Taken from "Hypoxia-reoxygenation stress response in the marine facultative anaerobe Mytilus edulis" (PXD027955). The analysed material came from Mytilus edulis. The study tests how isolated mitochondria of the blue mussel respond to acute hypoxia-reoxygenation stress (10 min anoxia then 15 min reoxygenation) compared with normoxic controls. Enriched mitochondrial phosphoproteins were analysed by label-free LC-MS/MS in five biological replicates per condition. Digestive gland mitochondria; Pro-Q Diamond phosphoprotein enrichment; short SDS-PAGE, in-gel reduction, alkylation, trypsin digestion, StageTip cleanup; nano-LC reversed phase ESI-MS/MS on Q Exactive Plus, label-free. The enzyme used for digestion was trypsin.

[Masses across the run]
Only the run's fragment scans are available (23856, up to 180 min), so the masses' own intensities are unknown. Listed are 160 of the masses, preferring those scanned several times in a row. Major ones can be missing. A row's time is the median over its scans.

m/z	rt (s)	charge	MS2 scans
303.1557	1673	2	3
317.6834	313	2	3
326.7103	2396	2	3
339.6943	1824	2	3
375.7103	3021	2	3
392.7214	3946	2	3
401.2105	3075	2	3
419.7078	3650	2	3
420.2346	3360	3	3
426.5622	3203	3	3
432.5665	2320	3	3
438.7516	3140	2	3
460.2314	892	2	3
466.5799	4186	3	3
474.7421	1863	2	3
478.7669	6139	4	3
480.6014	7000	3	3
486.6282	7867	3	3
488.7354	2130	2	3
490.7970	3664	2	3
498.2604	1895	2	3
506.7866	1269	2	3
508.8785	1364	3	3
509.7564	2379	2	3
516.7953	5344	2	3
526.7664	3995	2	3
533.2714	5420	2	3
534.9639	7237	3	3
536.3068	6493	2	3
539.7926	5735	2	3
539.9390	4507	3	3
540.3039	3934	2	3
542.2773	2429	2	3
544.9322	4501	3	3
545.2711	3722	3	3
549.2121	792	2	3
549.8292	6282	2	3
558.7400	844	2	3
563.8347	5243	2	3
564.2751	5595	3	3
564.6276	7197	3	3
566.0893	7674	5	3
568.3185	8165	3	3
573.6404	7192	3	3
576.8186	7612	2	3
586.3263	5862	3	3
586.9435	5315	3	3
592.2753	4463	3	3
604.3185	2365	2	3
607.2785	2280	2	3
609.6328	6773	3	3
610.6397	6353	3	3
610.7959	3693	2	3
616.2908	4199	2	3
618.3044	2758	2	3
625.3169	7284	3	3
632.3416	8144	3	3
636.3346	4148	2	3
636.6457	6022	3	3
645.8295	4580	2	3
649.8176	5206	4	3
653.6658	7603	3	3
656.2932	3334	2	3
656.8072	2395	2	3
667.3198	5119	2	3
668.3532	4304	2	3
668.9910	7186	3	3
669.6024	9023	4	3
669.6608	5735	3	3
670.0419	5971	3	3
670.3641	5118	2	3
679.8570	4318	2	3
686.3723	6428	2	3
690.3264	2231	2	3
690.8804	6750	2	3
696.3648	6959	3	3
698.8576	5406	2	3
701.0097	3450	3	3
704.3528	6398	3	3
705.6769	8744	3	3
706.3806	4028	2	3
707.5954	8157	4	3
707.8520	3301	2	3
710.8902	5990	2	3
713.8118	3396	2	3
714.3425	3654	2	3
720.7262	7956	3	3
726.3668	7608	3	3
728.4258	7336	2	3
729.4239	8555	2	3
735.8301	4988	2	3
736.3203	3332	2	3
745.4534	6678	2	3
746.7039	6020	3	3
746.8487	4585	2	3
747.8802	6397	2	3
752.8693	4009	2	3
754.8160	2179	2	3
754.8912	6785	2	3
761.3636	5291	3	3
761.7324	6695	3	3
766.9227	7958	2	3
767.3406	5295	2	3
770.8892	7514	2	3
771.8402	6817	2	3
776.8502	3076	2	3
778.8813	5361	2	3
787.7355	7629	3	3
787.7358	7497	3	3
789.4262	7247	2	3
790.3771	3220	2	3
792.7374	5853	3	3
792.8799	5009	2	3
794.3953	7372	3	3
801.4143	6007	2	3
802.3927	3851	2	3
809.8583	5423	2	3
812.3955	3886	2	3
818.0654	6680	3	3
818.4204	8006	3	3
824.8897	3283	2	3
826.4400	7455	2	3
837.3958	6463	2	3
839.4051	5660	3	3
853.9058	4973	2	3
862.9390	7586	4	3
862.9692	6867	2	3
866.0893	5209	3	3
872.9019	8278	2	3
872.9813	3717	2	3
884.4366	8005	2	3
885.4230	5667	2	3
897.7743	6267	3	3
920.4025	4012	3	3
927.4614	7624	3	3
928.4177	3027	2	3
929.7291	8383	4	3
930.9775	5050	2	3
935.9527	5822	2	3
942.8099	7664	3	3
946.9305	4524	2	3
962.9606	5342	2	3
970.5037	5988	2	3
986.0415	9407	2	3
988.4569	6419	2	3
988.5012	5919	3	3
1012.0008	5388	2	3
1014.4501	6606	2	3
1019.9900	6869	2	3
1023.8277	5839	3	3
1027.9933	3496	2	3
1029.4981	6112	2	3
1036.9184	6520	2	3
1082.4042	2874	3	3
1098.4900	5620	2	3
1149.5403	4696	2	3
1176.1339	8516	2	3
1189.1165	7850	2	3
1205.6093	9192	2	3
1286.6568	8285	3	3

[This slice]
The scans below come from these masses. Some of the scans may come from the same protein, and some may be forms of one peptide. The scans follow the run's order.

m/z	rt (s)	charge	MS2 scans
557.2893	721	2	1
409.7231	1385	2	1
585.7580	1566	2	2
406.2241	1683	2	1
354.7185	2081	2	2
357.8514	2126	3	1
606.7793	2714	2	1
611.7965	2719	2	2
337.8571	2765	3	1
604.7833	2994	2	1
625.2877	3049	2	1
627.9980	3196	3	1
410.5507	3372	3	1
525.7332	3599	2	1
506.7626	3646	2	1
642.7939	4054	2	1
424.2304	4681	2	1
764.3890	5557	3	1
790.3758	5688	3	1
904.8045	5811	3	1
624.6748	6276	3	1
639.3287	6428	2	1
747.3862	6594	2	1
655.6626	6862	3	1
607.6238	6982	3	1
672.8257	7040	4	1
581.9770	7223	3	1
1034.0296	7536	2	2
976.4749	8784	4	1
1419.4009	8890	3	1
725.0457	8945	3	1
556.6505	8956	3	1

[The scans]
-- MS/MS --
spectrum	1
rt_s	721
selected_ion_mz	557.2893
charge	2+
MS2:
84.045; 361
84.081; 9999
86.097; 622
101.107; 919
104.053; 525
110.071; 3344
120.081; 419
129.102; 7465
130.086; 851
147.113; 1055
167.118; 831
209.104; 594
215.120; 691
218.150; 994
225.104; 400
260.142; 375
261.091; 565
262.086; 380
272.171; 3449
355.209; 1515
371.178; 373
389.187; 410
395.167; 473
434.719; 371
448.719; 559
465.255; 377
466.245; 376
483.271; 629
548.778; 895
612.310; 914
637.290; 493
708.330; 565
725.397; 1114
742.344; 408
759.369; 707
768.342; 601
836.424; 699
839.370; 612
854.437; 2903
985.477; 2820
Explained peaks: 147.113 (y1); 218.150 (y2); 355.209 (y3); 483.271 (y4); 612.310 (y5); 725.397 (y6); 854.437 (y7); 985.477 (y8); 260.142 (b2); 389.187 (b3); 759.369 (b6); 448.719 (b7^2+); 129.102 (y1-H2O); 130.086 (y1-NH3); 465.255 (y4-H2O); 466.245 (y4-NH3); 836.424 (y7-H2O); 371.178 (b3-H2O); 742.344 (b6-NH3); 101.107 (a1); 548.778 (p-NH3^2+); 209.104 (internal-HA); 261.091 (internal-ME); 395.167 (internal-EQH); 84.045 (imm E-H2O); 84.081 (imm K-NH3); 86.097 (imm L/I); 104.053 (imm M); 110.071 (imm H)
Shortlist:
1. KMEIEQHAK | 99%
From: RP-L37Ae (MEDL_45398, A0A8S3TN05)

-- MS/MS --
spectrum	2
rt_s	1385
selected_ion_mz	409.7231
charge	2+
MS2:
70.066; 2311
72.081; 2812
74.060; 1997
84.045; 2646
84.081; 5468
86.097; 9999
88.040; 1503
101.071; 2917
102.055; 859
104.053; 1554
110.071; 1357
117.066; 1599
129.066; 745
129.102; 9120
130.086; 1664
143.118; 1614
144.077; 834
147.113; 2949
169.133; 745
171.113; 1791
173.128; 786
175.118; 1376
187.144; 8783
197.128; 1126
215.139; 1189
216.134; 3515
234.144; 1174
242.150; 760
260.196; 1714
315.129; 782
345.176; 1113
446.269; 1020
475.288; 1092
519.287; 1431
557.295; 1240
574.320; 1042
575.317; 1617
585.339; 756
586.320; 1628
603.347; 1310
Explained peaks: 147.113 (y1); 234.144 (y2); 475.288 (y4); 603.347 (y5); 129.102 (y1-H2O); 130.086 (y1-NH3); 216.134 (y2-H2O); 345.176 (y3-NH3); 585.339 (y5-H2O); 586.320 (y5-NH3); 101.071 (a1); 84.045 (imm Q-NH3); 84.081 (imm K-NH3); 86.097 (imm L/I)
Shortlist:
1. QSQLQSK | 90%
From: Vitellogenin (MEDL_8662, A0A8S3QDI8)

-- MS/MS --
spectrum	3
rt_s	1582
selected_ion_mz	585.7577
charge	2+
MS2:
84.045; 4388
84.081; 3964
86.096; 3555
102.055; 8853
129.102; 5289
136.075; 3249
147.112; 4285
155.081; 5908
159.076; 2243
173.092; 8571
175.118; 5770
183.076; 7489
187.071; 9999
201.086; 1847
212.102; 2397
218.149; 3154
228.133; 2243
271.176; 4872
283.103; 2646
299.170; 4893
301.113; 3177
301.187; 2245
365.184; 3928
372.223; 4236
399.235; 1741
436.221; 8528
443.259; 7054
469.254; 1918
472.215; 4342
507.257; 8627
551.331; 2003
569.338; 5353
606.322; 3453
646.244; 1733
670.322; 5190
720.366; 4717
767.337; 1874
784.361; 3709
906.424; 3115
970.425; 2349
Explained peaks: 147.112 (y1); 218.149 (y2); 507.257 (y5); 670.322 (y6); 784.361 (y7); 970.425 (y9); 201.086 (b2); 129.102 (y1-H2O); 767.337 (y7-NH3); 183.076 (b2-H2O); 646.244 (b6-H2O); 102.055 (a1); 173.092 (a2); 283.103 (internal-GEN-H2O); 301.113 (internal-GEN); 84.045 (imm E-H2O); 84.081 (imm K-NH3); 136.075 (imm Y)
Shortlist:
1. EAGENYSAMAK | 98%
From: P2RX4 (MEDL_50704, A0A8S3U425)

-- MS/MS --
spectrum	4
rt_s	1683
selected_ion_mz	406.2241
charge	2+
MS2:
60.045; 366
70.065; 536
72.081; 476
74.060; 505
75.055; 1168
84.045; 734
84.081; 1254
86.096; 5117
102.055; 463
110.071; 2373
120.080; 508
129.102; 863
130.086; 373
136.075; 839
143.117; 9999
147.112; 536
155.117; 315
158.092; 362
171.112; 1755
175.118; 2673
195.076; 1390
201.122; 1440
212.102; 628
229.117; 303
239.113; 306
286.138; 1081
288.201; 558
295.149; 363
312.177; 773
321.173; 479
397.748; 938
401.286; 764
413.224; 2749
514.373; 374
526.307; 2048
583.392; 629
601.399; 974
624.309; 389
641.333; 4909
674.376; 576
Explained peaks: 175.118 (y1); 312.177 (y2); 413.224 (y3); 526.307 (y4); 641.333 (y5); 321.173 (y5^2+); 171.112 (b2); 286.138 (b3); 158.092 (y1-NH3); 295.149 (y2-NH3); 624.309 (y5-NH3); 143.117 (a2); 201.122 (internal-ID-CO); 229.117 (internal-ID); 239.113 (internal-TH); 74.060 (imm T); 86.096 (imm L/I); 110.071 (imm H)
Shortlist:
1. GIDITHR | 99%
From: RP-L18e (MEDL_7091, A0A8S3Q5A9)

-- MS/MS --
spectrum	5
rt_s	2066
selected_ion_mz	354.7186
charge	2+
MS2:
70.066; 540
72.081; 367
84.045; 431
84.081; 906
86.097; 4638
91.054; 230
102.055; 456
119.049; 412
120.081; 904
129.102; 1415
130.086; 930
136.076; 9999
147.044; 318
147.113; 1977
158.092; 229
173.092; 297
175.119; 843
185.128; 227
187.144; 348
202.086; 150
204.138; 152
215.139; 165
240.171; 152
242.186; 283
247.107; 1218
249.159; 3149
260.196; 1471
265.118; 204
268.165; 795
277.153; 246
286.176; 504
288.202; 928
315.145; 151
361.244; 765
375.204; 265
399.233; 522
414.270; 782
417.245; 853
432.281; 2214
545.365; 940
Explained peaks: none
Shortlist: not identified

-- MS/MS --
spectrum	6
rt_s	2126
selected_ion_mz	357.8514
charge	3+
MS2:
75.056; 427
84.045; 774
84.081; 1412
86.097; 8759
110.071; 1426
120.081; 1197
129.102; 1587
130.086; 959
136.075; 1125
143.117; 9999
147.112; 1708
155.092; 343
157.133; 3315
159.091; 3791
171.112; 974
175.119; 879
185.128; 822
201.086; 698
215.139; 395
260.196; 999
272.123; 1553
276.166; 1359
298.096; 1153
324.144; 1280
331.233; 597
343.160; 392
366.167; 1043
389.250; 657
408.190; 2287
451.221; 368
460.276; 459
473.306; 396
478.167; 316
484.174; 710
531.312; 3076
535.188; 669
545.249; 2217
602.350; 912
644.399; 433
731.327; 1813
Explained peaks: 147.112 (y1); 408.190 (y3); 545.249 (y4); 731.327 (y5); 366.167 (y5^2+); 451.221 (y7^2+); 171.112 (b2); 129.102 (y1-H2O); 130.086 (y1-NH3); 143.117 (a2); 298.096 (internal-HC[+57.0215]); 324.144 (internal-WH); 484.174 (internal-WHC[+57.0215]); 84.081 (imm K-NH3); 86.097 (imm L/I); 110.071 (imm H); 159.091 (imm W)
Shortlist:
1. AVGIWHC[+57.0215]TK | 99%
From: RP-L37Ae (MEDL_45398, A0A8S3TN05)

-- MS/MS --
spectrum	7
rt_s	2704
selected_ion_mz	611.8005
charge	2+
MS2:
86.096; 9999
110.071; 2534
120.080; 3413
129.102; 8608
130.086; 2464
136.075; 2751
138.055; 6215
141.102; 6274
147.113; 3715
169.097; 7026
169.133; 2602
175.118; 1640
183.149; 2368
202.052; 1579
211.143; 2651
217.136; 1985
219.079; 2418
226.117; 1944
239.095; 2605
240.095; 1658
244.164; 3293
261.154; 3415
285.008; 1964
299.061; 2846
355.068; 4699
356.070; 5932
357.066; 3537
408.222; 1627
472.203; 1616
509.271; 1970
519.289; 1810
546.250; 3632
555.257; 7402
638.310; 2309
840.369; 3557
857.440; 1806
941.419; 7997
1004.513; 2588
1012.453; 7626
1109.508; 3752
Explained peaks: 147.113 (y1); 261.154 (y2); 408.222 (y3); 509.271 (y4); 638.310 (y5); 840.369 (y7); 941.419 (y8); 1012.453 (y9); 1109.508 (y10); 555.257 (y10^2+); 211.143 (b2); 129.102 (y1-H2O); 130.086 (y1-NH3); 546.250 (y10-H2O^2+); 183.149 (a2); 141.102 (internal-PA-CO); 169.097 (internal-PA); 472.203 (internal-PATSD); 86.096 (imm L/I); 120.080 (imm F)
Shortlist:
1. IPATSDETFNK | 99%
From: Hydroxyacyl-coenzyme A dehydrogenase, mitochondrial (MEDL_21979, A0A8S3RLD3)

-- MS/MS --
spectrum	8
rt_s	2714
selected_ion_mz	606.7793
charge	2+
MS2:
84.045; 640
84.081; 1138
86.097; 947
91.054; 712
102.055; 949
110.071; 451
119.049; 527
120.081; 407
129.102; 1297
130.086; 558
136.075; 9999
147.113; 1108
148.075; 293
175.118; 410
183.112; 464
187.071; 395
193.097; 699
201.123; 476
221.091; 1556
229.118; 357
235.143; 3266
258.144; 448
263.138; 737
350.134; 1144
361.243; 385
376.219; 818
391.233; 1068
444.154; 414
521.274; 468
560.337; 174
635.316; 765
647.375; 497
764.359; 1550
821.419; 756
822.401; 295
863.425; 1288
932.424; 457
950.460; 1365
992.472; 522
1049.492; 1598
Explained peaks: 147.113 (y1); 361.243 (y3); 521.274 (y4); 635.316 (y5); 764.359 (y6); 863.425 (y7); 992.472 (y8); 1049.492 (y9); 221.091 (b2); 350.134 (b3); 129.102 (y1-H2O); 130.086 (y1-NH3); 193.097 (a2); 187.071 (internal-GE); 201.123 (internal-EV-CO); 229.118 (internal-EV); 84.045 (imm E-H2O); 84.081 (imm K-NH3); 86.097 (imm L/I); 102.055 (imm E); 136.075 (imm Y)
Shortlist:
1. YGEVENC[+57.0215]TLK | 99%
From: HNRNPABD (MEDL_62503, A0A8S3V7K9)

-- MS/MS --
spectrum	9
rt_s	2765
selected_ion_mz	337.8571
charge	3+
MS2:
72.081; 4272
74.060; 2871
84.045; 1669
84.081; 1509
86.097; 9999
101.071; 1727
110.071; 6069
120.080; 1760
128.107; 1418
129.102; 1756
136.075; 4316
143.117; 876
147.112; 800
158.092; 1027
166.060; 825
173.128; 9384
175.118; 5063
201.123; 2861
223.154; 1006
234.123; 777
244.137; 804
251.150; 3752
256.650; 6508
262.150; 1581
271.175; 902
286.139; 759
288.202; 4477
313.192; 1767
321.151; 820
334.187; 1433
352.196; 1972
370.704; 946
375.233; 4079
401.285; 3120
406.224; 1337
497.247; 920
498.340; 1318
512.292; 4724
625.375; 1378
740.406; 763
Explained peaks: 175.118 (y1); 262.150 (y2); 375.233 (y3); 512.292 (y4); 256.650 (y4^2+); 625.375 (y5); 313.192 (y5^2+); 740.406 (y6); 370.704 (y6^2+); 406.224 (y7^2+); 201.123 (b2); 158.092 (y1-NH3); 244.137 (y2-H2O); 74.060 (a1); 173.128 (a2); 223.154 (internal-IH-CO); 251.150 (internal-IH); 286.139 (internal-VAD); 72.081 (imm V); 86.097 (imm L/I); 110.071 (imm H)
Shortlist:
1. TVADIHLSR | 99%
From: PI4KA (MEDL_48710, A0A8S3TXU0)

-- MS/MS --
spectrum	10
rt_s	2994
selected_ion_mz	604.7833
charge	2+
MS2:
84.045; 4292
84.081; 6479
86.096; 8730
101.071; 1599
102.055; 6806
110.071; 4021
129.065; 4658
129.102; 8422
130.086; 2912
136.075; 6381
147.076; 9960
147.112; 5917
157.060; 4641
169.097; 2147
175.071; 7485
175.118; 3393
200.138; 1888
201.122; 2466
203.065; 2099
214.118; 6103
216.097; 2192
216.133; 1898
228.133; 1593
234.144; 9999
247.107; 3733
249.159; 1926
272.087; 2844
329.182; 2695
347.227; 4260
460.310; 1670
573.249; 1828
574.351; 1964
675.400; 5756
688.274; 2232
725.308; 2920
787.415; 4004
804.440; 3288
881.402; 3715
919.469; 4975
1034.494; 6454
Explained peaks: 147.112 (y1); 234.144 (y2); 347.227 (y3); 460.310 (y4); 574.351 (y5); 675.400 (y6); 804.440 (y7); 919.469 (y8); 1034.494 (y9); 175.071 (b2); 129.102 (y1-H2O); 130.086 (y1-NH3); 216.133 (y2-H2O); 787.415 (y7-NH3); 157.060 (b2-H2O); 272.087 (b3-H2O); 147.076 (a2); 200.138 (internal-NL-CO); 201.122 (internal-IS); 203.065 (internal-SD); 216.097 (internal-TN); 228.133 (internal-NL); 329.182 (internal-TNL); 84.045 (imm E-H2O); 84.081 (imm K-NH3); 86.096 (imm L/I); 102.055 (imm E)
Shortlist:
1. SSDDETNLISK | 99%
From: PI4KA (MEDL_48710, A0A8S3TXU0)

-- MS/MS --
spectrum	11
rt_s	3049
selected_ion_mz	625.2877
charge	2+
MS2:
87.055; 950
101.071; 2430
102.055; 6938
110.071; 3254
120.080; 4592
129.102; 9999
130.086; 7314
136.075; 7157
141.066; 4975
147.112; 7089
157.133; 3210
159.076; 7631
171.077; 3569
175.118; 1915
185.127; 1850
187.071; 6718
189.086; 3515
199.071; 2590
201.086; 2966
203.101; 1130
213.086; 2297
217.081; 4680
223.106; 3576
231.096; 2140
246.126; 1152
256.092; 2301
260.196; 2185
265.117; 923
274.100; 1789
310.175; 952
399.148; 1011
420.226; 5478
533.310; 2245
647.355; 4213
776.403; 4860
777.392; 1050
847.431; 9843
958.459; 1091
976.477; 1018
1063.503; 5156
Explained peaks: 147.112 (y1); 260.196 (y2); 420.226 (y3); 533.310 (y4); 647.355 (y5); 847.431 (y7); 976.477 (y8); 1063.503 (y9); 187.071 (b2); 274.100 (b3); 129.102 (y1-H2O); 130.086 (y1-NH3); 958.459 (y8-H2O); 256.092 (b3-H2O); 159.076 (a2); 189.086 (internal-ES-CO); 199.071 (internal-ES-H2O); 201.086 (internal-EA); 217.081 (internal-ES); 87.055 (imm N); 102.055 (imm E)
Shortlist:
1. GESEAENLC[+57.0215]IK | 99%
From: PI4KA (MEDL_48710, A0A8S3TXU0)

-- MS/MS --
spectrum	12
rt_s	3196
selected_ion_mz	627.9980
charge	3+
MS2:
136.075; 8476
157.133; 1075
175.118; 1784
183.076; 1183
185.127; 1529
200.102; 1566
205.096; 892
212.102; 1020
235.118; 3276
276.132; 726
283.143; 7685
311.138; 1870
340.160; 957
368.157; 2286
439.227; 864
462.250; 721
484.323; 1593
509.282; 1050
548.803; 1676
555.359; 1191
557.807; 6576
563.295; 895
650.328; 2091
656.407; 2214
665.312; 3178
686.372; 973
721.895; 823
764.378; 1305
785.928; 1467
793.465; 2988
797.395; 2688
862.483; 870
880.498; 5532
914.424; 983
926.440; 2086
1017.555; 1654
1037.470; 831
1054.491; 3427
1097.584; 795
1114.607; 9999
Explained peaks: 175.118 (y1); 484.323 (y4); 555.359 (y5); 656.407 (y6); 793.465 (y7); 880.498 (y8); 1017.555 (y9); 509.282 (y9^2+); 1114.607 (y10); 557.807 (y10^2+); 686.372 (y13^2+); 721.895 (y14^2+); 785.928 (y16^2+); 311.138 (b2); 368.157 (b3); 862.483 (y8-H2O); 1097.584 (y10-NH3); 548.803 (y10-H2O^2+); 283.143 (a2); 340.160 (a3); 200.102 (internal-GAA); 205.096 (internal-FG); 235.118 (internal-PH); 276.132 (internal-FGA); 136.075 (imm Y)
Shortlist:
1. YFGAATGVPHSHTAPLVR via the M+1 peak | 99%
From: RP-L18e (MEDL_7091, A0A8S3Q5A9)

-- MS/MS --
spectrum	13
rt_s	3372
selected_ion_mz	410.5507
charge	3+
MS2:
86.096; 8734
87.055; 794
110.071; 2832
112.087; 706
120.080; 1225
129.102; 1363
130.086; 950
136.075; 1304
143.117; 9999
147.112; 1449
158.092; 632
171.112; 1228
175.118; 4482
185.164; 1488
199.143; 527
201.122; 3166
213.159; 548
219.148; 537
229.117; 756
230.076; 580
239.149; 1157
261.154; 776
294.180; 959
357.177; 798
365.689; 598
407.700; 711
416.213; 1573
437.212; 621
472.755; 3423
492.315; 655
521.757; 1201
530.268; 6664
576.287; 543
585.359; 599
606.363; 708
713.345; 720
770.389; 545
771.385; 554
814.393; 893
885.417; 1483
Compared with scan 4, the neutral mass is about 418.20 Da heavier. Shared peaks include scan 4's b2 and y1. Moved by the same mass, divided by the ion's charge: that scan's y5^2+ to 530.268 (y8^2+ here).
Explained peaks: 175.118 (y1); 437.212 (y3); 365.689 (y5^2+); 416.213 (y6^2+); 472.755 (y7^2+); 530.268 (y8^2+); 171.112 (b2); 158.092 (y1-NH3); 576.287 (y4-NH3); 713.345 (y5-NH3); 357.177 (y5-NH3^2+); 814.393 (y6-NH3); 407.700 (y6-NH3^2+); 521.757 (y8-NH3^2+); 143.117 (a2); 201.122 (internal-ID-CO); 229.117 (internal-ID); 86.096 (imm L/I); 110.071 (imm H); 112.087 (imm R-NH3); 120.080 (imm F)
Shortlist:
1. GIDITHRFDR | 99%
From: RP-L18e (MEDL_7091, A0A8S3Q5A9)

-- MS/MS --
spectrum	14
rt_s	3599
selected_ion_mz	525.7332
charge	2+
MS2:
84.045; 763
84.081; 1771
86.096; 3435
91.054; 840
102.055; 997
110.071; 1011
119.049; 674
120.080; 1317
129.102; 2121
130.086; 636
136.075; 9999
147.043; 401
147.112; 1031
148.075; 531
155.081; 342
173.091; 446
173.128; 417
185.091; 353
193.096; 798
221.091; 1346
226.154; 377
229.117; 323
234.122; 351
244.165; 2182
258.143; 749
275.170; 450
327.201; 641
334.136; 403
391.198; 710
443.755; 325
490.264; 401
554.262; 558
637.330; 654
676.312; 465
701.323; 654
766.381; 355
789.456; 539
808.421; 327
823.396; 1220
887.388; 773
Explained peaks: 147.112 (y1); 244.165 (y2); 391.198 (y3); 554.262 (y4); 701.323 (y5); 887.388 (y7); 221.091 (b2); 129.102 (y1-H2O); 130.086 (y1-NH3); 226.154 (y2-H2O); 327.201 (y3-CH4SO); 490.264 (y4-CH4SO); 637.330 (y5-CH4SO); 823.396 (y7-CH4SO); 193.096 (a2); 334.136 (internal-GEF); 84.045 (imm E-H2O); 84.081 (imm K-NH3); 102.055 (imm E); 120.080 (imm F); 136.075 (imm Y)
Shortlist:
1. YGEFYM[+15.9949]PK | 99%
From: Vitellogenin (MEDL_8662, A0A8S3QDI8)

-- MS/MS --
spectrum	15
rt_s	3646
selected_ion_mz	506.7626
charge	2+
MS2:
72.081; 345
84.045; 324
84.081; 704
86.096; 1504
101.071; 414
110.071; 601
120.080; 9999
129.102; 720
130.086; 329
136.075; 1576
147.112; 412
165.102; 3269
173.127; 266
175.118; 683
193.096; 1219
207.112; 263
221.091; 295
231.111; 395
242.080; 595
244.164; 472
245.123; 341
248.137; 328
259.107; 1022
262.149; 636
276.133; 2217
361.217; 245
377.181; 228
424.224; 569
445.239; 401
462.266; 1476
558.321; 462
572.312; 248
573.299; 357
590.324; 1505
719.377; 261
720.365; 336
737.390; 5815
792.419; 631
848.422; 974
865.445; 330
Explained peaks: 175.118 (y1); 262.149 (y2); 361.217 (y3); 462.266 (y4); 590.324 (y5); 737.390 (y6); 865.445 (y7); 276.133 (b2); 245.123 (y2-NH3); 445.239 (y4-NH3); 572.312 (y5-H2O); 573.299 (y5-NH3); 719.377 (y6-H2O); 720.365 (y6-NH3); 848.422 (y7-NH3); 424.224 (y7-H2O^2+); 259.107 (b2-NH3); 248.137 (a2); 377.181 (internal-FQT); 72.081 (imm V); 84.045 (imm Q-NH3); 101.071 (imm Q); 120.080 (imm F)
Shortlist:
1. FQFQTVSR | 99%
From: Vitellogenin (MEDL_8662, A0A8S3QDI8)

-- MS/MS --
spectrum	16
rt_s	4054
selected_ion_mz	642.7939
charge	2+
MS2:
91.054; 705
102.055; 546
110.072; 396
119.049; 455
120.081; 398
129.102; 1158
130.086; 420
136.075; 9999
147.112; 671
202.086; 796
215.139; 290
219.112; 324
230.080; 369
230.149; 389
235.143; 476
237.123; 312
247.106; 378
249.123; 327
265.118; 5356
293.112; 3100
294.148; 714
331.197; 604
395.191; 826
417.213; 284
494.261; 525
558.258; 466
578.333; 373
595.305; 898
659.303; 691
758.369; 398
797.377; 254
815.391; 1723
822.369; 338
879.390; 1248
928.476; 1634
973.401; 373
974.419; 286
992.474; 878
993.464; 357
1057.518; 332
Explained peaks: 147.112 (y1); 294.148 (y2); 395.191 (y3); 558.258 (y4); 659.303 (y5); 822.369 (y6); 879.390 (y7); 992.474 (y8); 293.112 (b2); 129.102 (y1-H2O); 130.086 (y1-NH3); 230.149 (y2-CH4SO); 331.197 (y3-CH4SO); 494.261 (y4-CH4SO); 595.305 (y5-CH4SO); 758.369 (y6-CH4SO); 815.391 (y7-CH4SO); 928.476 (y8-CH4SO); 1057.518 (y9-CH4SO); 265.118 (a2); 102.055 (imm E); 136.075 (imm Y)
Shortlist:
1. YELGYTYTM[+15.9949]K | 99%
From: Vitellogenin (MEDL_8662, A0A8S3QDI8)

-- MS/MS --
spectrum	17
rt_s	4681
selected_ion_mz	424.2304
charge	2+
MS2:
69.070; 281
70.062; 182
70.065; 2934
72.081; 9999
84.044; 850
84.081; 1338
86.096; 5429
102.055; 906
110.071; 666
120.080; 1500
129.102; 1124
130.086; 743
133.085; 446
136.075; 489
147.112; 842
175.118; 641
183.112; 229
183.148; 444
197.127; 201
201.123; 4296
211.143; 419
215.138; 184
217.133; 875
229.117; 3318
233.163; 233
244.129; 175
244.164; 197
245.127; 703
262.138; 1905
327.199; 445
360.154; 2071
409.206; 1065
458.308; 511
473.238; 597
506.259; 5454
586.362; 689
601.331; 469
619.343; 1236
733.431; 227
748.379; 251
Explained peaks: 147.112 (y1); 262.138 (y2); 409.206 (y3); 506.259 (y4); 619.343 (y5); 748.379 (y6); 229.117 (b2); 129.102 (y1-H2O); 130.086 (y1-NH3); 244.129 (y2-H2O); 601.331 (y5-H2O); 201.123 (a2); 183.148 (internal-LP-CO); 211.143 (internal-LP); 217.133 (internal-PF-CO); 245.127 (internal-PF); 360.154 (internal-PFD); 473.238 (internal-LPFD); 70.065 (imm P); 72.081 (imm V); 84.044 (imm E-H2O); 84.081 (imm K-NH3); 86.096 (imm L/I); 102.055 (imm E); 120.080 (imm F)
Shortlist:
1. VELPFDK | 99%
From: HNRNPABD (MEDL_62503, A0A8S3V7K9)

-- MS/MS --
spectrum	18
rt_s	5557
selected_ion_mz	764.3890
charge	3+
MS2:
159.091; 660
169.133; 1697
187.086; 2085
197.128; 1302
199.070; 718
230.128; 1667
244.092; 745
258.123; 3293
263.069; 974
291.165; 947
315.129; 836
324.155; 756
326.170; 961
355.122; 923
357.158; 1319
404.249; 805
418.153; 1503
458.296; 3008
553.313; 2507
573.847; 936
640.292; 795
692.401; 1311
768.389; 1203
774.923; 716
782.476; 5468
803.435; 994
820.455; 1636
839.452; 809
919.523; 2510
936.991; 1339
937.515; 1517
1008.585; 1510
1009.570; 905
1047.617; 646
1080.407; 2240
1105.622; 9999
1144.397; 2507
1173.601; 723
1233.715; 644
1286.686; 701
Explained peaks: 291.165 (y3); 404.249 (y4); 782.476 (y8); 1105.622 (y11); 553.313 (y11^2+); 1233.715 (y12); 258.123 (b2); 418.153 (b3); 230.128 (a2); 169.133 (internal-PV-CO); 197.128 (internal-PV); 244.092 (internal-N[+0.9840]GA); 315.129 (internal-N[+0.9840]GAA); 324.155 (internal-PPE); 326.170 (internal-PVE); 357.158 (internal-C[+57.0215]PV); 159.091 (imm W)
Shortlist:
1. AWC[+57.0215]PVEN[+0.9840]GAAKPPEPPALLGSK via the M+1 peak | 90%
From: P2RX4 (MEDL_50704, A0A8S3U425)

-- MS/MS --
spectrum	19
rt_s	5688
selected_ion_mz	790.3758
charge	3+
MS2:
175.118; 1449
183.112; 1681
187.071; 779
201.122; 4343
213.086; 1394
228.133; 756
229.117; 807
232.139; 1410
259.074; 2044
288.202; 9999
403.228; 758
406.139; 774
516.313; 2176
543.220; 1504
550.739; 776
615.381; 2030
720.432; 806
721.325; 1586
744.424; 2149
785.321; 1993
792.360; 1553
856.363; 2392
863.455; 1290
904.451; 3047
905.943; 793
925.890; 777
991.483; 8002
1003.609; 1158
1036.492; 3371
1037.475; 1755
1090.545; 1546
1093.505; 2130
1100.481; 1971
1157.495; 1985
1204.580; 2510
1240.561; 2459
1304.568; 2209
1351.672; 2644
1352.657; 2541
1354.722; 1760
Explained peaks: 175.118 (y1); 288.202 (y2); 403.228 (y3); 516.313 (y4); 615.381 (y5); 744.424 (y6); 904.451 (y7); 991.483 (y8); 1090.545 (y9); 1351.672 (y11); 229.117 (b2); 543.220 (b5-H2O); 201.122 (a2)
Shortlist:
1. EVANM[+15.9949]AEEKFNVSC[+57.0215]EVIDLR | 99%
From: 3-methyl-2-oxobutanoate dehydrogenase (2-methylpropanoyl-transferring) (MEDL_32571, A0A8S3SDW7)

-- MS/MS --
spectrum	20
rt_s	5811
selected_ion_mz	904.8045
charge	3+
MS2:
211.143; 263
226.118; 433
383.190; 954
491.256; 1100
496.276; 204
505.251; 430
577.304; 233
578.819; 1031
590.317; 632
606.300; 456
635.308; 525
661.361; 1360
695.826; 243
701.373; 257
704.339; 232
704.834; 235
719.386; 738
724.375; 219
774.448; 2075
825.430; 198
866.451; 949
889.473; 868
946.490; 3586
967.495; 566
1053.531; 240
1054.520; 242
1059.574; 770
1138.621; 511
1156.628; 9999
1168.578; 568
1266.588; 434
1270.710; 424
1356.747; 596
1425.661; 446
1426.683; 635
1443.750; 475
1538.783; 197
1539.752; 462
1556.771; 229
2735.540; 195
Explained peaks: 491.256 (y4); 590.317 (y5); 661.361 (y6); 774.448 (y7); 889.473 (y8); 946.490 (y9); 1059.574 (y10); 1156.628 (y11); 578.819 (y11^2+); 1356.747 (y13); 505.251 (b5); 606.300 (b6); 719.386 (b7); 866.451 (b8); 967.495 (b9); 1054.520 (b10); 1168.578 (b11); 635.308 (b12^2+); 1556.771 (b15); 1138.621 (y11-H2O); 701.373 (b7-H2O); 1425.661 (b14-H2O); 1539.752 (b15-NH3); 1053.531 (b21-NH3^2+); 211.143 (internal-LP); 226.118 (internal-PQ); 383.190 (internal-PIGD); 496.276 (internal-PIGDI); 724.375 (internal-PQHTIF)
Shortlist:
1. AAPQHTIFTSNTSSLPIGDIAVSTQR | 99%
From: Hydroxyacyl-coenzyme A dehydrogenase, mitochondrial (MEDL_21979, A0A8S3RLD3)

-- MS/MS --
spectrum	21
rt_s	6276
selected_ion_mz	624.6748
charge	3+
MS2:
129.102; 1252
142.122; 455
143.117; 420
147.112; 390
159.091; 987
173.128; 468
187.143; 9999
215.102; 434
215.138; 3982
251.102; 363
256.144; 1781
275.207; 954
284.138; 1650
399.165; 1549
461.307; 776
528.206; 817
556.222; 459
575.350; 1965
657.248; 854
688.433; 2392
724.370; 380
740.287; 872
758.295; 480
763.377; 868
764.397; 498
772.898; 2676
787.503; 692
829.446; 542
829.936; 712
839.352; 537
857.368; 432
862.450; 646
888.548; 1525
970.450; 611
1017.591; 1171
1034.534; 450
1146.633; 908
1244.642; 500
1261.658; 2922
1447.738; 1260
Explained peaks: 147.112 (y1); 275.207 (y2); 461.307 (y4); 575.350 (y5); 688.433 (y6); 787.503 (y7); 888.548 (y8); 1017.591 (y9); 1146.633 (y10); 1261.658 (y11); 1447.738 (y12); 724.370 (y12^2+); 772.898 (y13^2+); 829.446 (y14^2+); 215.138 (b2); 129.102 (y1-H2O); 1244.642 (y11-NH3); 187.143 (a2); 256.144 (internal-PW-CO); 284.138 (internal-PW); 399.165 (internal-PWD); 528.206 (internal-PWDE); 657.248 (internal-PWDEE); 758.295 (internal-PWDEET); 159.091 (imm W)
Shortlist:
1. TILPWDEETVINSVKK | 99%
From: 3-methyl-2-oxobutanoate dehydrogenase (2-methylpropanoyl-transferring) (MEDL_32571, A0A8S3SDW7)

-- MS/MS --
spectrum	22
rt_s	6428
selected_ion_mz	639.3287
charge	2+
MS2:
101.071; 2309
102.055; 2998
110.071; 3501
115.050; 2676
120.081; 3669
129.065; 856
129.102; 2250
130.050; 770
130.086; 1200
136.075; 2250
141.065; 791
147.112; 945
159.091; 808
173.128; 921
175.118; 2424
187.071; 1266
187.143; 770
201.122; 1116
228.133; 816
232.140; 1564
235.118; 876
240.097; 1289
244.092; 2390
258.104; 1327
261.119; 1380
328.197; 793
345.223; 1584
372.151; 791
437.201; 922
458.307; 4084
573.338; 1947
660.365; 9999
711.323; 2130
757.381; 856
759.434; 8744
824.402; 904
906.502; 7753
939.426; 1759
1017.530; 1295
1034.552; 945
Explained peaks: 175.118 (y1); 232.140 (y2); 345.223 (y3); 458.307 (y4); 573.338 (y5); 660.365 (y6); 759.434 (y7); 906.502 (y8); 1034.552 (y9); 115.050 (b2); 244.092 (b3); 372.151 (b4); 328.197 (y3-NH3); 1017.530 (y9-NH3); 187.071 (internal-GE); 101.071 (imm Q); 102.055 (imm E); 120.081 (imm F)
Shortlist:
1. GGEQFVSDILGR | 99%
From: Hydroxyacyl-coenzyme A dehydrogenase, mitochondrial (MEDL_21979, A0A8S3RLD3)

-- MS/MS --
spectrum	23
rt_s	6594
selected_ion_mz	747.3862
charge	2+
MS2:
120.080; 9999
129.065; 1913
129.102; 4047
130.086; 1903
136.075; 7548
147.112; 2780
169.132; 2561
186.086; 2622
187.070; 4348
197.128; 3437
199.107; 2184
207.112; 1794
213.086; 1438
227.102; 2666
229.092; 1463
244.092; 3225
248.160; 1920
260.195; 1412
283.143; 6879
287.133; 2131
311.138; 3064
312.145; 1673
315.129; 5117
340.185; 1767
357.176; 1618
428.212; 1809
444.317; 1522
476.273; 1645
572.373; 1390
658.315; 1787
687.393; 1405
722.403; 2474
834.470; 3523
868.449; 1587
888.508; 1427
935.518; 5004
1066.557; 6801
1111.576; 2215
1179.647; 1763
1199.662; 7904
Explained peaks: 147.112 (y1); 260.195 (y2); 444.317 (y4); 572.373 (y5); 834.470 (y7); 935.518 (y8); 1066.557 (y9); 1179.647 (y10); 129.065 (b2); 186.086 (b3); 315.129 (b4); 428.212 (b5); 129.102 (y1-H2O); 130.086 (y1-NH3); 287.133 (a4); 187.070 (internal-GE); 244.092 (internal-DQ); 357.176 (internal-DQL); 120.080 (imm F)
Shortlist:
1. AGGEIMTFDQLALK | 99%
From: RP-L18e (MEDL_7091, A0A8S3Q5A9)

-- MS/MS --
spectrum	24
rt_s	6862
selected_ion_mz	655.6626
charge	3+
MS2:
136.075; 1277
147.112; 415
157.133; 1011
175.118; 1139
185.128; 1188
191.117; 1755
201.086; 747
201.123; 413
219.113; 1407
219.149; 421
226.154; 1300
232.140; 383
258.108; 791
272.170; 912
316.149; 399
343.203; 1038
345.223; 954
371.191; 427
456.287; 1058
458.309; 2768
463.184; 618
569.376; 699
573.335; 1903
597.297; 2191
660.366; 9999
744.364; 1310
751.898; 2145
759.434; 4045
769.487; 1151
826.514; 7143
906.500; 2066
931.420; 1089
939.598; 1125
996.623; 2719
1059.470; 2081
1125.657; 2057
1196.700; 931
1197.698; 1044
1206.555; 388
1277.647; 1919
Relative to scan 22, the neutral mass is about 687.32 Da heavier. Recurring here: scan 22's y1, y2, y3, y4, y5, y6, y7 and y8. Shifted by that mass: scan 22's b3 to 931.420 (b9 here), b4 to 1059.470 (b10 here).
Explained peaks: 175.118 (y1); 232.140 (y2); 345.223 (y3); 458.309 (y4); 573.335 (y5); 660.366 (y6); 759.434 (y7); 906.500 (y8); 1277.647 (y12); 751.898 (y14^2+); 219.113 (b2); 463.184 (b4); 931.420 (b9); 1059.470 (b10); 191.117 (a2); 201.086 (internal-AE); 226.154 (internal-PK); 258.108 (internal-EQ); 316.149 (internal-SDI); 597.297 (internal-PKGGEQ)
Shortlist:
1. FAEDPKGGEQFVSDILGR | 99%
From: Hydroxyacyl-coenzyme A dehydrogenase, mitochondrial (MEDL_21979, A0A8S3RLD3)

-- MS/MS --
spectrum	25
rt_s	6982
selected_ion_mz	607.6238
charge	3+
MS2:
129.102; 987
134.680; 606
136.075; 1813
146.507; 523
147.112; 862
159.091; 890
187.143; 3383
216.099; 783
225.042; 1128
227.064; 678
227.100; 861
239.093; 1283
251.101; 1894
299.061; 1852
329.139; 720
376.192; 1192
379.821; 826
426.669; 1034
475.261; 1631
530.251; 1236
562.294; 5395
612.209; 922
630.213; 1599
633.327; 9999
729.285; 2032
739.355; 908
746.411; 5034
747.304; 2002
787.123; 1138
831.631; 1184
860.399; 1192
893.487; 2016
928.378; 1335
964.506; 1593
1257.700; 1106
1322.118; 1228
Explained peaks: 376.192 (y3); 475.261 (y4); 562.294 (y5); 633.327 (y6); 746.411 (y7); 893.487 (y8); 964.506 (y9); 630.213 (b5); 729.285 (b6); 928.378 (b8); 227.064 (b2-NH3); 612.209 (b5-H2O); 216.099 (a2); 227.100 (internal-PE)
Shortlist:
1. QDPEC[+57.0215]VQAFLASVSNR | 99%
From: PI4KA (MEDL_48710, A0A8S3TXU0)

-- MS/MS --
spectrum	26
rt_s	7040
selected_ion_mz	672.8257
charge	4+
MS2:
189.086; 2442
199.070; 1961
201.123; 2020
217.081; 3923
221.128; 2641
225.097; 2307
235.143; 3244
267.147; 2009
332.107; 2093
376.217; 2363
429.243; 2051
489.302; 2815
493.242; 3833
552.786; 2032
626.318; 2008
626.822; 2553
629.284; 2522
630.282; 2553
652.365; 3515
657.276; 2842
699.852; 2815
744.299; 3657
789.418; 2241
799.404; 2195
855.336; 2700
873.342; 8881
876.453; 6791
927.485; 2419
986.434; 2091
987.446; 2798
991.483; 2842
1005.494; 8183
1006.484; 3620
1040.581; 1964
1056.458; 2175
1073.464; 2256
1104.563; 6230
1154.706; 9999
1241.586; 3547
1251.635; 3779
Explained peaks: 376.217 (y4); 489.302 (y5); 652.365 (y6); 789.418 (y7); 876.453 (y8); 1005.494 (y9); 1104.563 (y10); 552.786 (y10^2+); 1251.635 (y11); 626.318 (y11^2+); 699.852 (y12^2+); 657.276 (b5-H2O); 744.299 (b6-H2O); 873.342 (b7-H2O); 986.434 (b8-H2O); 1073.464 (b9-H2O); 189.086 (internal-SE-CO); 199.070 (internal-SE-H2O); 201.123 (internal-IS); 217.081 (internal-SE); 225.097 (internal-HS); 493.242 (internal-PTFF); 626.822 (y11^2+ isotope)
Shortlist:
1. ENFFHSEISPTFFVESHYIGATK via the M+1 peak | 90%
From: Vitellogenin (MEDL_8662, A0A8S3QDI8)

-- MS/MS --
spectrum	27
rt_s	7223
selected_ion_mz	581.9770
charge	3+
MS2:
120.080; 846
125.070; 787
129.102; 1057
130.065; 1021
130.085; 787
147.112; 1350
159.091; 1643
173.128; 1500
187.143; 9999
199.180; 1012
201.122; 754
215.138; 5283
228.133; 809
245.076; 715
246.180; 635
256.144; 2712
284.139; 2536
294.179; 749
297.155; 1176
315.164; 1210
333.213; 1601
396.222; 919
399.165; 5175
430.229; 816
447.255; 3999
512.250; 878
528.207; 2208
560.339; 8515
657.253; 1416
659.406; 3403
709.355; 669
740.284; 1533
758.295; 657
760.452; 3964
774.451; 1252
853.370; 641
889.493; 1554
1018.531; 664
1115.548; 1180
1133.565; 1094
Against scan 21, this peptide measures about 128.09 Da lighter. The peaks in common include that scan's b2 and y1. Moved by the same mass: that scan's y4 to 333.213 (y3 here), y5 to 447.255 (y4 here), y6 to 560.339 (y5 here), y7 to 659.406 (y6 here), y8 to 760.452 (y7 here).
Explained peaks: 147.112 (y1); 246.180 (y2); 333.213 (y3); 447.255 (y4); 560.339 (y5); 659.406 (y6); 760.452 (y7); 889.493 (y8); 1018.531 (y9); 1133.565 (y10); 215.138 (b2); 129.102 (y1-H2O); 130.085 (y1-NH3); 430.229 (y4-NH3); 1115.548 (y10-H2O); 187.143 (a2); 173.128 (internal-TV-CO); 201.122 (internal-TV); 228.133 (internal-IN); 245.076 (internal-DE); 256.144 (internal-PW-CO); 284.139 (internal-PW); 297.155 (internal-INS-H2O); 315.164 (internal-INS); 399.165 (internal-PWD); 512.250 (internal-LPWD); 528.207 (internal-PWDE); 657.253 (internal-PWDEE); 758.295 (internal-PWDEET); 159.091 (imm W)
Shortlist:
1. TILPWDEETVINSVK | 99%
From: 3-methyl-2-oxobutanoate dehydrogenase (2-methylpropanoyl-transferring) (MEDL_32571, A0A8S3SDW7)

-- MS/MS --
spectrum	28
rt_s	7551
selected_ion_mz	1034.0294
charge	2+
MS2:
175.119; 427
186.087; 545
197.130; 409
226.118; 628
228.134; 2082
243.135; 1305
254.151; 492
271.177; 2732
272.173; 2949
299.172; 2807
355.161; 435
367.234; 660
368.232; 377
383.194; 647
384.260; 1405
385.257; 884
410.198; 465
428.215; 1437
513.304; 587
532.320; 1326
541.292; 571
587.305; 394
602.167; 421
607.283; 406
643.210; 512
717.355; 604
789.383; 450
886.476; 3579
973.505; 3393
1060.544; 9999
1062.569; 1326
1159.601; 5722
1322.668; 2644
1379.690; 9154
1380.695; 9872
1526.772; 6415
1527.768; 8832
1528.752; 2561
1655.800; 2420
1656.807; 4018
Explained peaks: 175.119 (y1); 272.173 (y2); 385.257 (y3); 532.320 (y4); 886.476 (y7); 973.505 (y8); 1060.544 (y9); 1159.601 (y10); 1322.668 (y11); 1379.690 (y12); 1526.772 (y13); 1655.800 (y14); 228.134 (b3); 299.172 (b4); 541.292 (b6); 368.232 (y3-NH3); 271.177 (a4); 513.304 (a6); 186.087 (internal-GGA); 226.118 (internal-PQ); 243.135 (internal-LE); 355.161 (internal-PQE); 1380.695 (y12 isotope); 1527.768 (y13 isotope); 1656.807 (y14 isotope)
Shortlist:
1. LGGALEFGYVSSPQEFIPR | 99%
From: Vitellogenin (MEDL_8662, A0A8S3QDI8)

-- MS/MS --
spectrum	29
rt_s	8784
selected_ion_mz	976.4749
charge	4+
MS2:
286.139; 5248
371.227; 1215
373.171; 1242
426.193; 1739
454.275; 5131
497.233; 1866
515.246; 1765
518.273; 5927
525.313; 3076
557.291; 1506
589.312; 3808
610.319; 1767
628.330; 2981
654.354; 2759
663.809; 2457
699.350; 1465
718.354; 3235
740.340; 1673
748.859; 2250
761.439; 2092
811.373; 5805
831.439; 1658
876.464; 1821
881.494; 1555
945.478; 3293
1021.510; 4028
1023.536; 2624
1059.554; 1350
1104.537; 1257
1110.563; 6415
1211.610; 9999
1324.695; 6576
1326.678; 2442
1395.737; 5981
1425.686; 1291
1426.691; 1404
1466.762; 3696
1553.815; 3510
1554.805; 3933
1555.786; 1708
Explained peaks: 518.273 (y4); 589.312 (y5); 718.354 (y6); 831.439 (y7); 945.478 (y8); 740.340 (b6); 811.373 (b7); 1021.510 (b9); 663.809 (b12^2+); 1425.686 (b13); 748.859 (b14^2+); 454.275 (y4-CH4SO); 525.313 (y5-CH4SO); 654.354 (y6-CH4SO); 1104.537 (b10-H2O); 1426.691 (b13 isotope)
Shortlist:
1. C[+57.0215]IISHEAPITM[+15.9949]GVAAEIAATIQDEC[+57.0215]FLNLEAPVM[+15.9949]R | 90%
From: 3-methyl-2-oxobutanoate dehydrogenase (2-methylpropanoyl-transferring) (MEDL_32571, A0A8S3SDW7)

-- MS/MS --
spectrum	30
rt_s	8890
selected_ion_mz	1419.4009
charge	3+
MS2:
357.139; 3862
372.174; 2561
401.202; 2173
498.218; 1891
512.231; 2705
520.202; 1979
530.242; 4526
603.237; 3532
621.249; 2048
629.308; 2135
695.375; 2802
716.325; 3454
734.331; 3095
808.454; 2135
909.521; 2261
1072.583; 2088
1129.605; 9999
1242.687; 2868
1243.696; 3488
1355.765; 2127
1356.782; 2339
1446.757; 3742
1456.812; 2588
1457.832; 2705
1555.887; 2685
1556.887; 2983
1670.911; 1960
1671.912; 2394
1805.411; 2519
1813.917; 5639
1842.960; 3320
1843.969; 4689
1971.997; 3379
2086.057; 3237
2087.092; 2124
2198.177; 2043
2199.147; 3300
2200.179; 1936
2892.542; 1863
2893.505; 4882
Explained peaks: 909.521 (y8); 1072.583 (y9); 1129.605 (y10); 1242.687 (y11); 1355.765 (y12); 1456.812 (y13); 1555.887 (y14); 1670.911 (y15); 1842.960 (y17); 1971.997 (y18); 2198.177 (y20); 2892.542 (y27); 1446.757 (y27^2+); 401.202 (b4); 530.242 (b5); 629.308 (b6); 512.231 (b5-H2O); 357.139 (internal-PSGD); 372.174 (internal-IEE); 520.202 (internal-PSGDY); 621.249 (internal-PSGDYT); 1243.696 (y11 isotope); 1556.887 (y14 isotope); 1671.912 (y15 isotope); 1843.969 (y17 isotope)
Shortlist:
1. SAIEEVPSGDYTIPLGQAEVLLEGDDVTLIGYGTQVHVLR via the M+2 peak | 80%
2. SAIEEVPSGDYTIPLGQ[+0.9840]AEVLLEGDDVTLIGYGTQVHVLR via the M+1 peak | 5%
From: 3-methyl-2-oxobutanoate dehydrogenase (2-methylpropanoyl-transferring) (MEDL_32571, A0A8S3SDW7)

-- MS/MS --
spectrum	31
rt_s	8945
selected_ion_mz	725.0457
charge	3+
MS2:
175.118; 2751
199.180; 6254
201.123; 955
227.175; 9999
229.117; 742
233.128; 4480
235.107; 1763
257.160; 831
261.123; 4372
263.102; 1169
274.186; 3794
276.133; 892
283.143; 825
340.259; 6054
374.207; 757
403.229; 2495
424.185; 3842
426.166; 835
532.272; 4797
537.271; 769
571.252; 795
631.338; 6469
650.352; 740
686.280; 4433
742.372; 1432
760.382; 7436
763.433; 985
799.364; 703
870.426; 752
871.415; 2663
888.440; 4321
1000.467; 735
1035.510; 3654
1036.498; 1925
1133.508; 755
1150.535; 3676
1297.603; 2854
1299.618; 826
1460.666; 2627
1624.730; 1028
Explained peaks: 175.118 (y1); 274.186 (y2); 403.229 (y3); 532.272 (y4); 631.338 (y5); 760.382 (y6); 888.440 (y7); 1035.510 (y8); 1150.535 (y9); 1297.603 (y10); 1460.666 (y11); 227.175 (b2); 340.259 (b3); 257.160 (y2-NH3); 742.372 (y6-H2O); 870.426 (y7-H2O); 871.415 (y7-NH3); 1133.508 (y9-NH3); 199.180 (a2); 201.123 (internal-EV-CO); 229.117 (internal-EV); 233.128 (internal-PY-CO); 235.107 (internal-FD-CO); 261.123 (internal-PY); 263.102 (internal-FD); 276.133 (internal-FQ); 374.207 (internal-LPY); 424.185 (internal-PYY); 426.166 (internal-YFD); 537.271 (internal-LPYY); 571.252 (internal-PYYF); 686.280 (internal-PYYFD)
Shortlist:
1. ILLLPYYFDFQEVEEVR | 99%
From: Vitellogenin (MEDL_8662, A0A8S3QDI8)

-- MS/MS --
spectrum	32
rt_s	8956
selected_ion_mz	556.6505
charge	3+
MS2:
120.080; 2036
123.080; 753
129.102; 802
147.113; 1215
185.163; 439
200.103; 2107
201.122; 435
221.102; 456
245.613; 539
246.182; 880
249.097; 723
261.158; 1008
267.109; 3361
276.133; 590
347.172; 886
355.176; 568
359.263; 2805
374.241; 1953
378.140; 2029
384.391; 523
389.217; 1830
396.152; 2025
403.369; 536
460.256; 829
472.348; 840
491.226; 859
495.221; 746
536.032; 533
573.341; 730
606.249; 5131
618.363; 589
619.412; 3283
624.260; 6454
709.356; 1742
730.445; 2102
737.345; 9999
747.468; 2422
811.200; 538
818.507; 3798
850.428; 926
Explained peaks: 147.113 (y1); 246.182 (y2); 359.263 (y3); 472.348 (y4); 619.412 (y5); 747.468 (y6); 374.241 (y6^2+); 818.507 (y7); 267.109 (b2); 396.152 (b3); 624.260 (b5); 737.345 (b6); 850.428 (b7); 129.102 (y1-H2O); 730.445 (y6-NH3); 249.097 (b2-H2O); 378.140 (b3-H2O); 491.226 (b4-H2O); 606.249 (b5-H2O); 200.103 (internal-AQ); 261.158 (internal-FL); 276.133 (internal-QF); 347.172 (internal-AQF); 389.217 (internal-QFL); 460.256 (internal-LAQF); 495.221 (internal-HELD); 120.080 (imm F)
Shortlist:
1. EHELDLLAQFLLVK | 99%
From: PI4KA (MEDL_48710, A0A8S3TXU0)

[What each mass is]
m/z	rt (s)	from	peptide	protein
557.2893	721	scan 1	KMEIEQHAK	RP-L37Ae (A0A8S3TN05)
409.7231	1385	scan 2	QSQLQSK	Vitellogenin (A0A8S3QDI8)
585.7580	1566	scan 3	EAGENYSAMAK	P2RX4 (A0A8S3U425)
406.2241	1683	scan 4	GIDITHR	RP-L18e (A0A8S3Q5A9)
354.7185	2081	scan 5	unknown	-
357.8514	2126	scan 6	AVGIWHC[+57.0215]TK	RP-L37Ae (A0A8S3TN05)
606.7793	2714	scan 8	YGEVENC[+57.0215]TLK	HNRNPABD (A0A8S3V7K9)
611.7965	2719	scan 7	IPATSDETFNK	Hydroxyacyl-coenzyme A dehydrogenase, mitochondrial (A0A8S3RLD3)
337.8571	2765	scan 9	TVADIHLSR	PI4KA (A0A8S3TXU0)
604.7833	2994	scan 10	SSDDETNLISK	PI4KA (A0A8S3TXU0)
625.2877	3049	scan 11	GESEAENLC[+57.0215]IK	PI4KA (A0A8S3TXU0)
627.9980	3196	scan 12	YFGAATGVPHSHTAPLVR via the M+1 peak	RP-L18e (A0A8S3Q5A9)
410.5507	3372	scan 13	GIDITHRFDR	RP-L18e (A0A8S3Q5A9)
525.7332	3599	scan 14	YGEFYM[+15.9949]PK	Vitellogenin (A0A8S3QDI8)
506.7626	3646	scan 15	FQFQTVSR	Vitellogenin (A0A8S3QDI8)
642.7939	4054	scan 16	YELGYTYTM[+15.9949]K	Vitellogenin (A0A8S3QDI8)
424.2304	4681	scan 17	VELPFDK	HNRNPABD (A0A8S3V7K9)
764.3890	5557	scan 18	AWC[+57.0215]PVEN[+0.9840]GAAKPPEPPALLGSK via the M+1 peak	P2RX4 (A0A8S3U425)
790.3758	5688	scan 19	EVANM[+15.9949]AEEKFNVSC[+57.0215]EVIDLR	3-methyl-2-oxobutanoate dehydrogenase (2-methylpropanoyl-transferring) (A0A8S3SDW7)
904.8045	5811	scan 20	AAPQHTIFTSNTSSLPIGDIAVSTQR	Hydroxyacyl-coenzyme A dehydrogenase, mitochondrial (A0A8S3RLD3)
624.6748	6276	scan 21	TILPWDEETVINSVKK	3-methyl-2-oxobutanoate dehydrogenase (2-methylpropanoyl-transferring) (A0A8S3SDW7)
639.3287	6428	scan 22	GGEQFVSDILGR	Hydroxyacyl-coenzyme A dehydrogenase, mitochondrial (A0A8S3RLD3)
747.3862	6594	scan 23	AGGEIMTFDQLALK	RP-L18e (A0A8S3Q5A9)
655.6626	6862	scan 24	FAEDPKGGEQFVSDILGR	Hydroxyacyl-coenzyme A dehydrogenase, mitochondrial (A0A8S3RLD3)
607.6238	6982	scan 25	QDPEC[+57.0215]VQAFLASVSNR	PI4KA (A0A8S3TXU0)
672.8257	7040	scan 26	ENFFHSEISPTFFVESHYIGATK via the M+1 peak	Vitellogenin (A0A8S3QDI8)
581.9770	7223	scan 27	TILPWDEETVINSVK	3-methyl-2-oxobutanoate dehydrogenase (2-methylpropanoyl-transferring) (A0A8S3SDW7)
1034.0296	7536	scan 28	LGGALEFGYVSSPQEFIPR	Vitellogenin (A0A8S3QDI8)
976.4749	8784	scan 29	C[+57.0215]IISHEAPITM[+15.9949]GVAAEIAATIQDEC[+57.0215]FLNLEAPVM[+15.9949]R	3-methyl-2-oxobutanoate dehydrogenase (2-methylpropanoyl-transferring) (A0A8S3SDW7)
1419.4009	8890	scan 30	SAIEEVPSGDYTIPLGQAEVLLEGDDVTLIGYGTQVHVLR via the M+2 peak (uncertain)	3-methyl-2-oxobutanoate dehydrogenase (2-methylpropanoyl-transferring) (A0A8S3SDW7)
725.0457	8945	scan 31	ILLLPYYFDFQEVEEVR	Vitellogenin (A0A8S3QDI8)
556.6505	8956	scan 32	EHELDLLAQFLLVK	PI4KA (A0A8S3TXU0)

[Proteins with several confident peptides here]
- Scans 1 and 6: 2 peptides of RP-L37Ae (MEDL_45398, A0A8S3TN05). These scans cover residues 385-393 and 408-416 of its 449 residues.
- Scans 2, 14, 15, 16, 26, 28 and 31: 7 peptides of Vitellogenin (MEDL_8662, A0A8S3QDI8). These scans cover residues 78-85, 549-555, 646-662, 751-769, 1040-1062, 1089-1098 and 2201-2208 of its 2547 residues.
- Scans 3 and 18: 2 peptides of P2RX4 (MEDL_50704, A0A8S3U425). These scans cover residues 170-191 and 245-255 of its 408 residues.
- Scans 4, 12, 13 and 23: 4 peptides of RP-L18e (MEDL_7091, A0A8S3Q5A9). These scans cover residues 2-11, 116-129 and 151-168 of its 188 residues.
- Scans 7, 20, 22 and 24: 4 peptides of Hydroxyacyl-coenzyme A dehydrogenase, mitochondrial (MEDL_21979, A0A8S3RLD3). These scans cover residues 77-94, 132-157 and 181-191 of its 311 residues.
- Scans 8 and 17: 2 peptides of HNRNPABD (MEDL_62503, A0A8S3V7K9). These scans cover residues 73-82 and 162-168 of its 590 residues.
- Scans 9, 10, 11, 25 and 32: 5 peptides of PI4KA (MEDL_48710, A0A8S3TXU0). These scans cover residues 174-184, 434-444, 747-762, 1145-1158 and 1168-1176 of its 1492 residues.
- Scans 19, 21, 27, 29 and 30: 5 peptides of 3-methyl-2-oxobutanoate dehydrogenase (2-methylpropanoyl-transferring) (MEDL_32571, A0A8S3SDW7). These scans cover residues 201-276 and 280-314 of its 348 residues.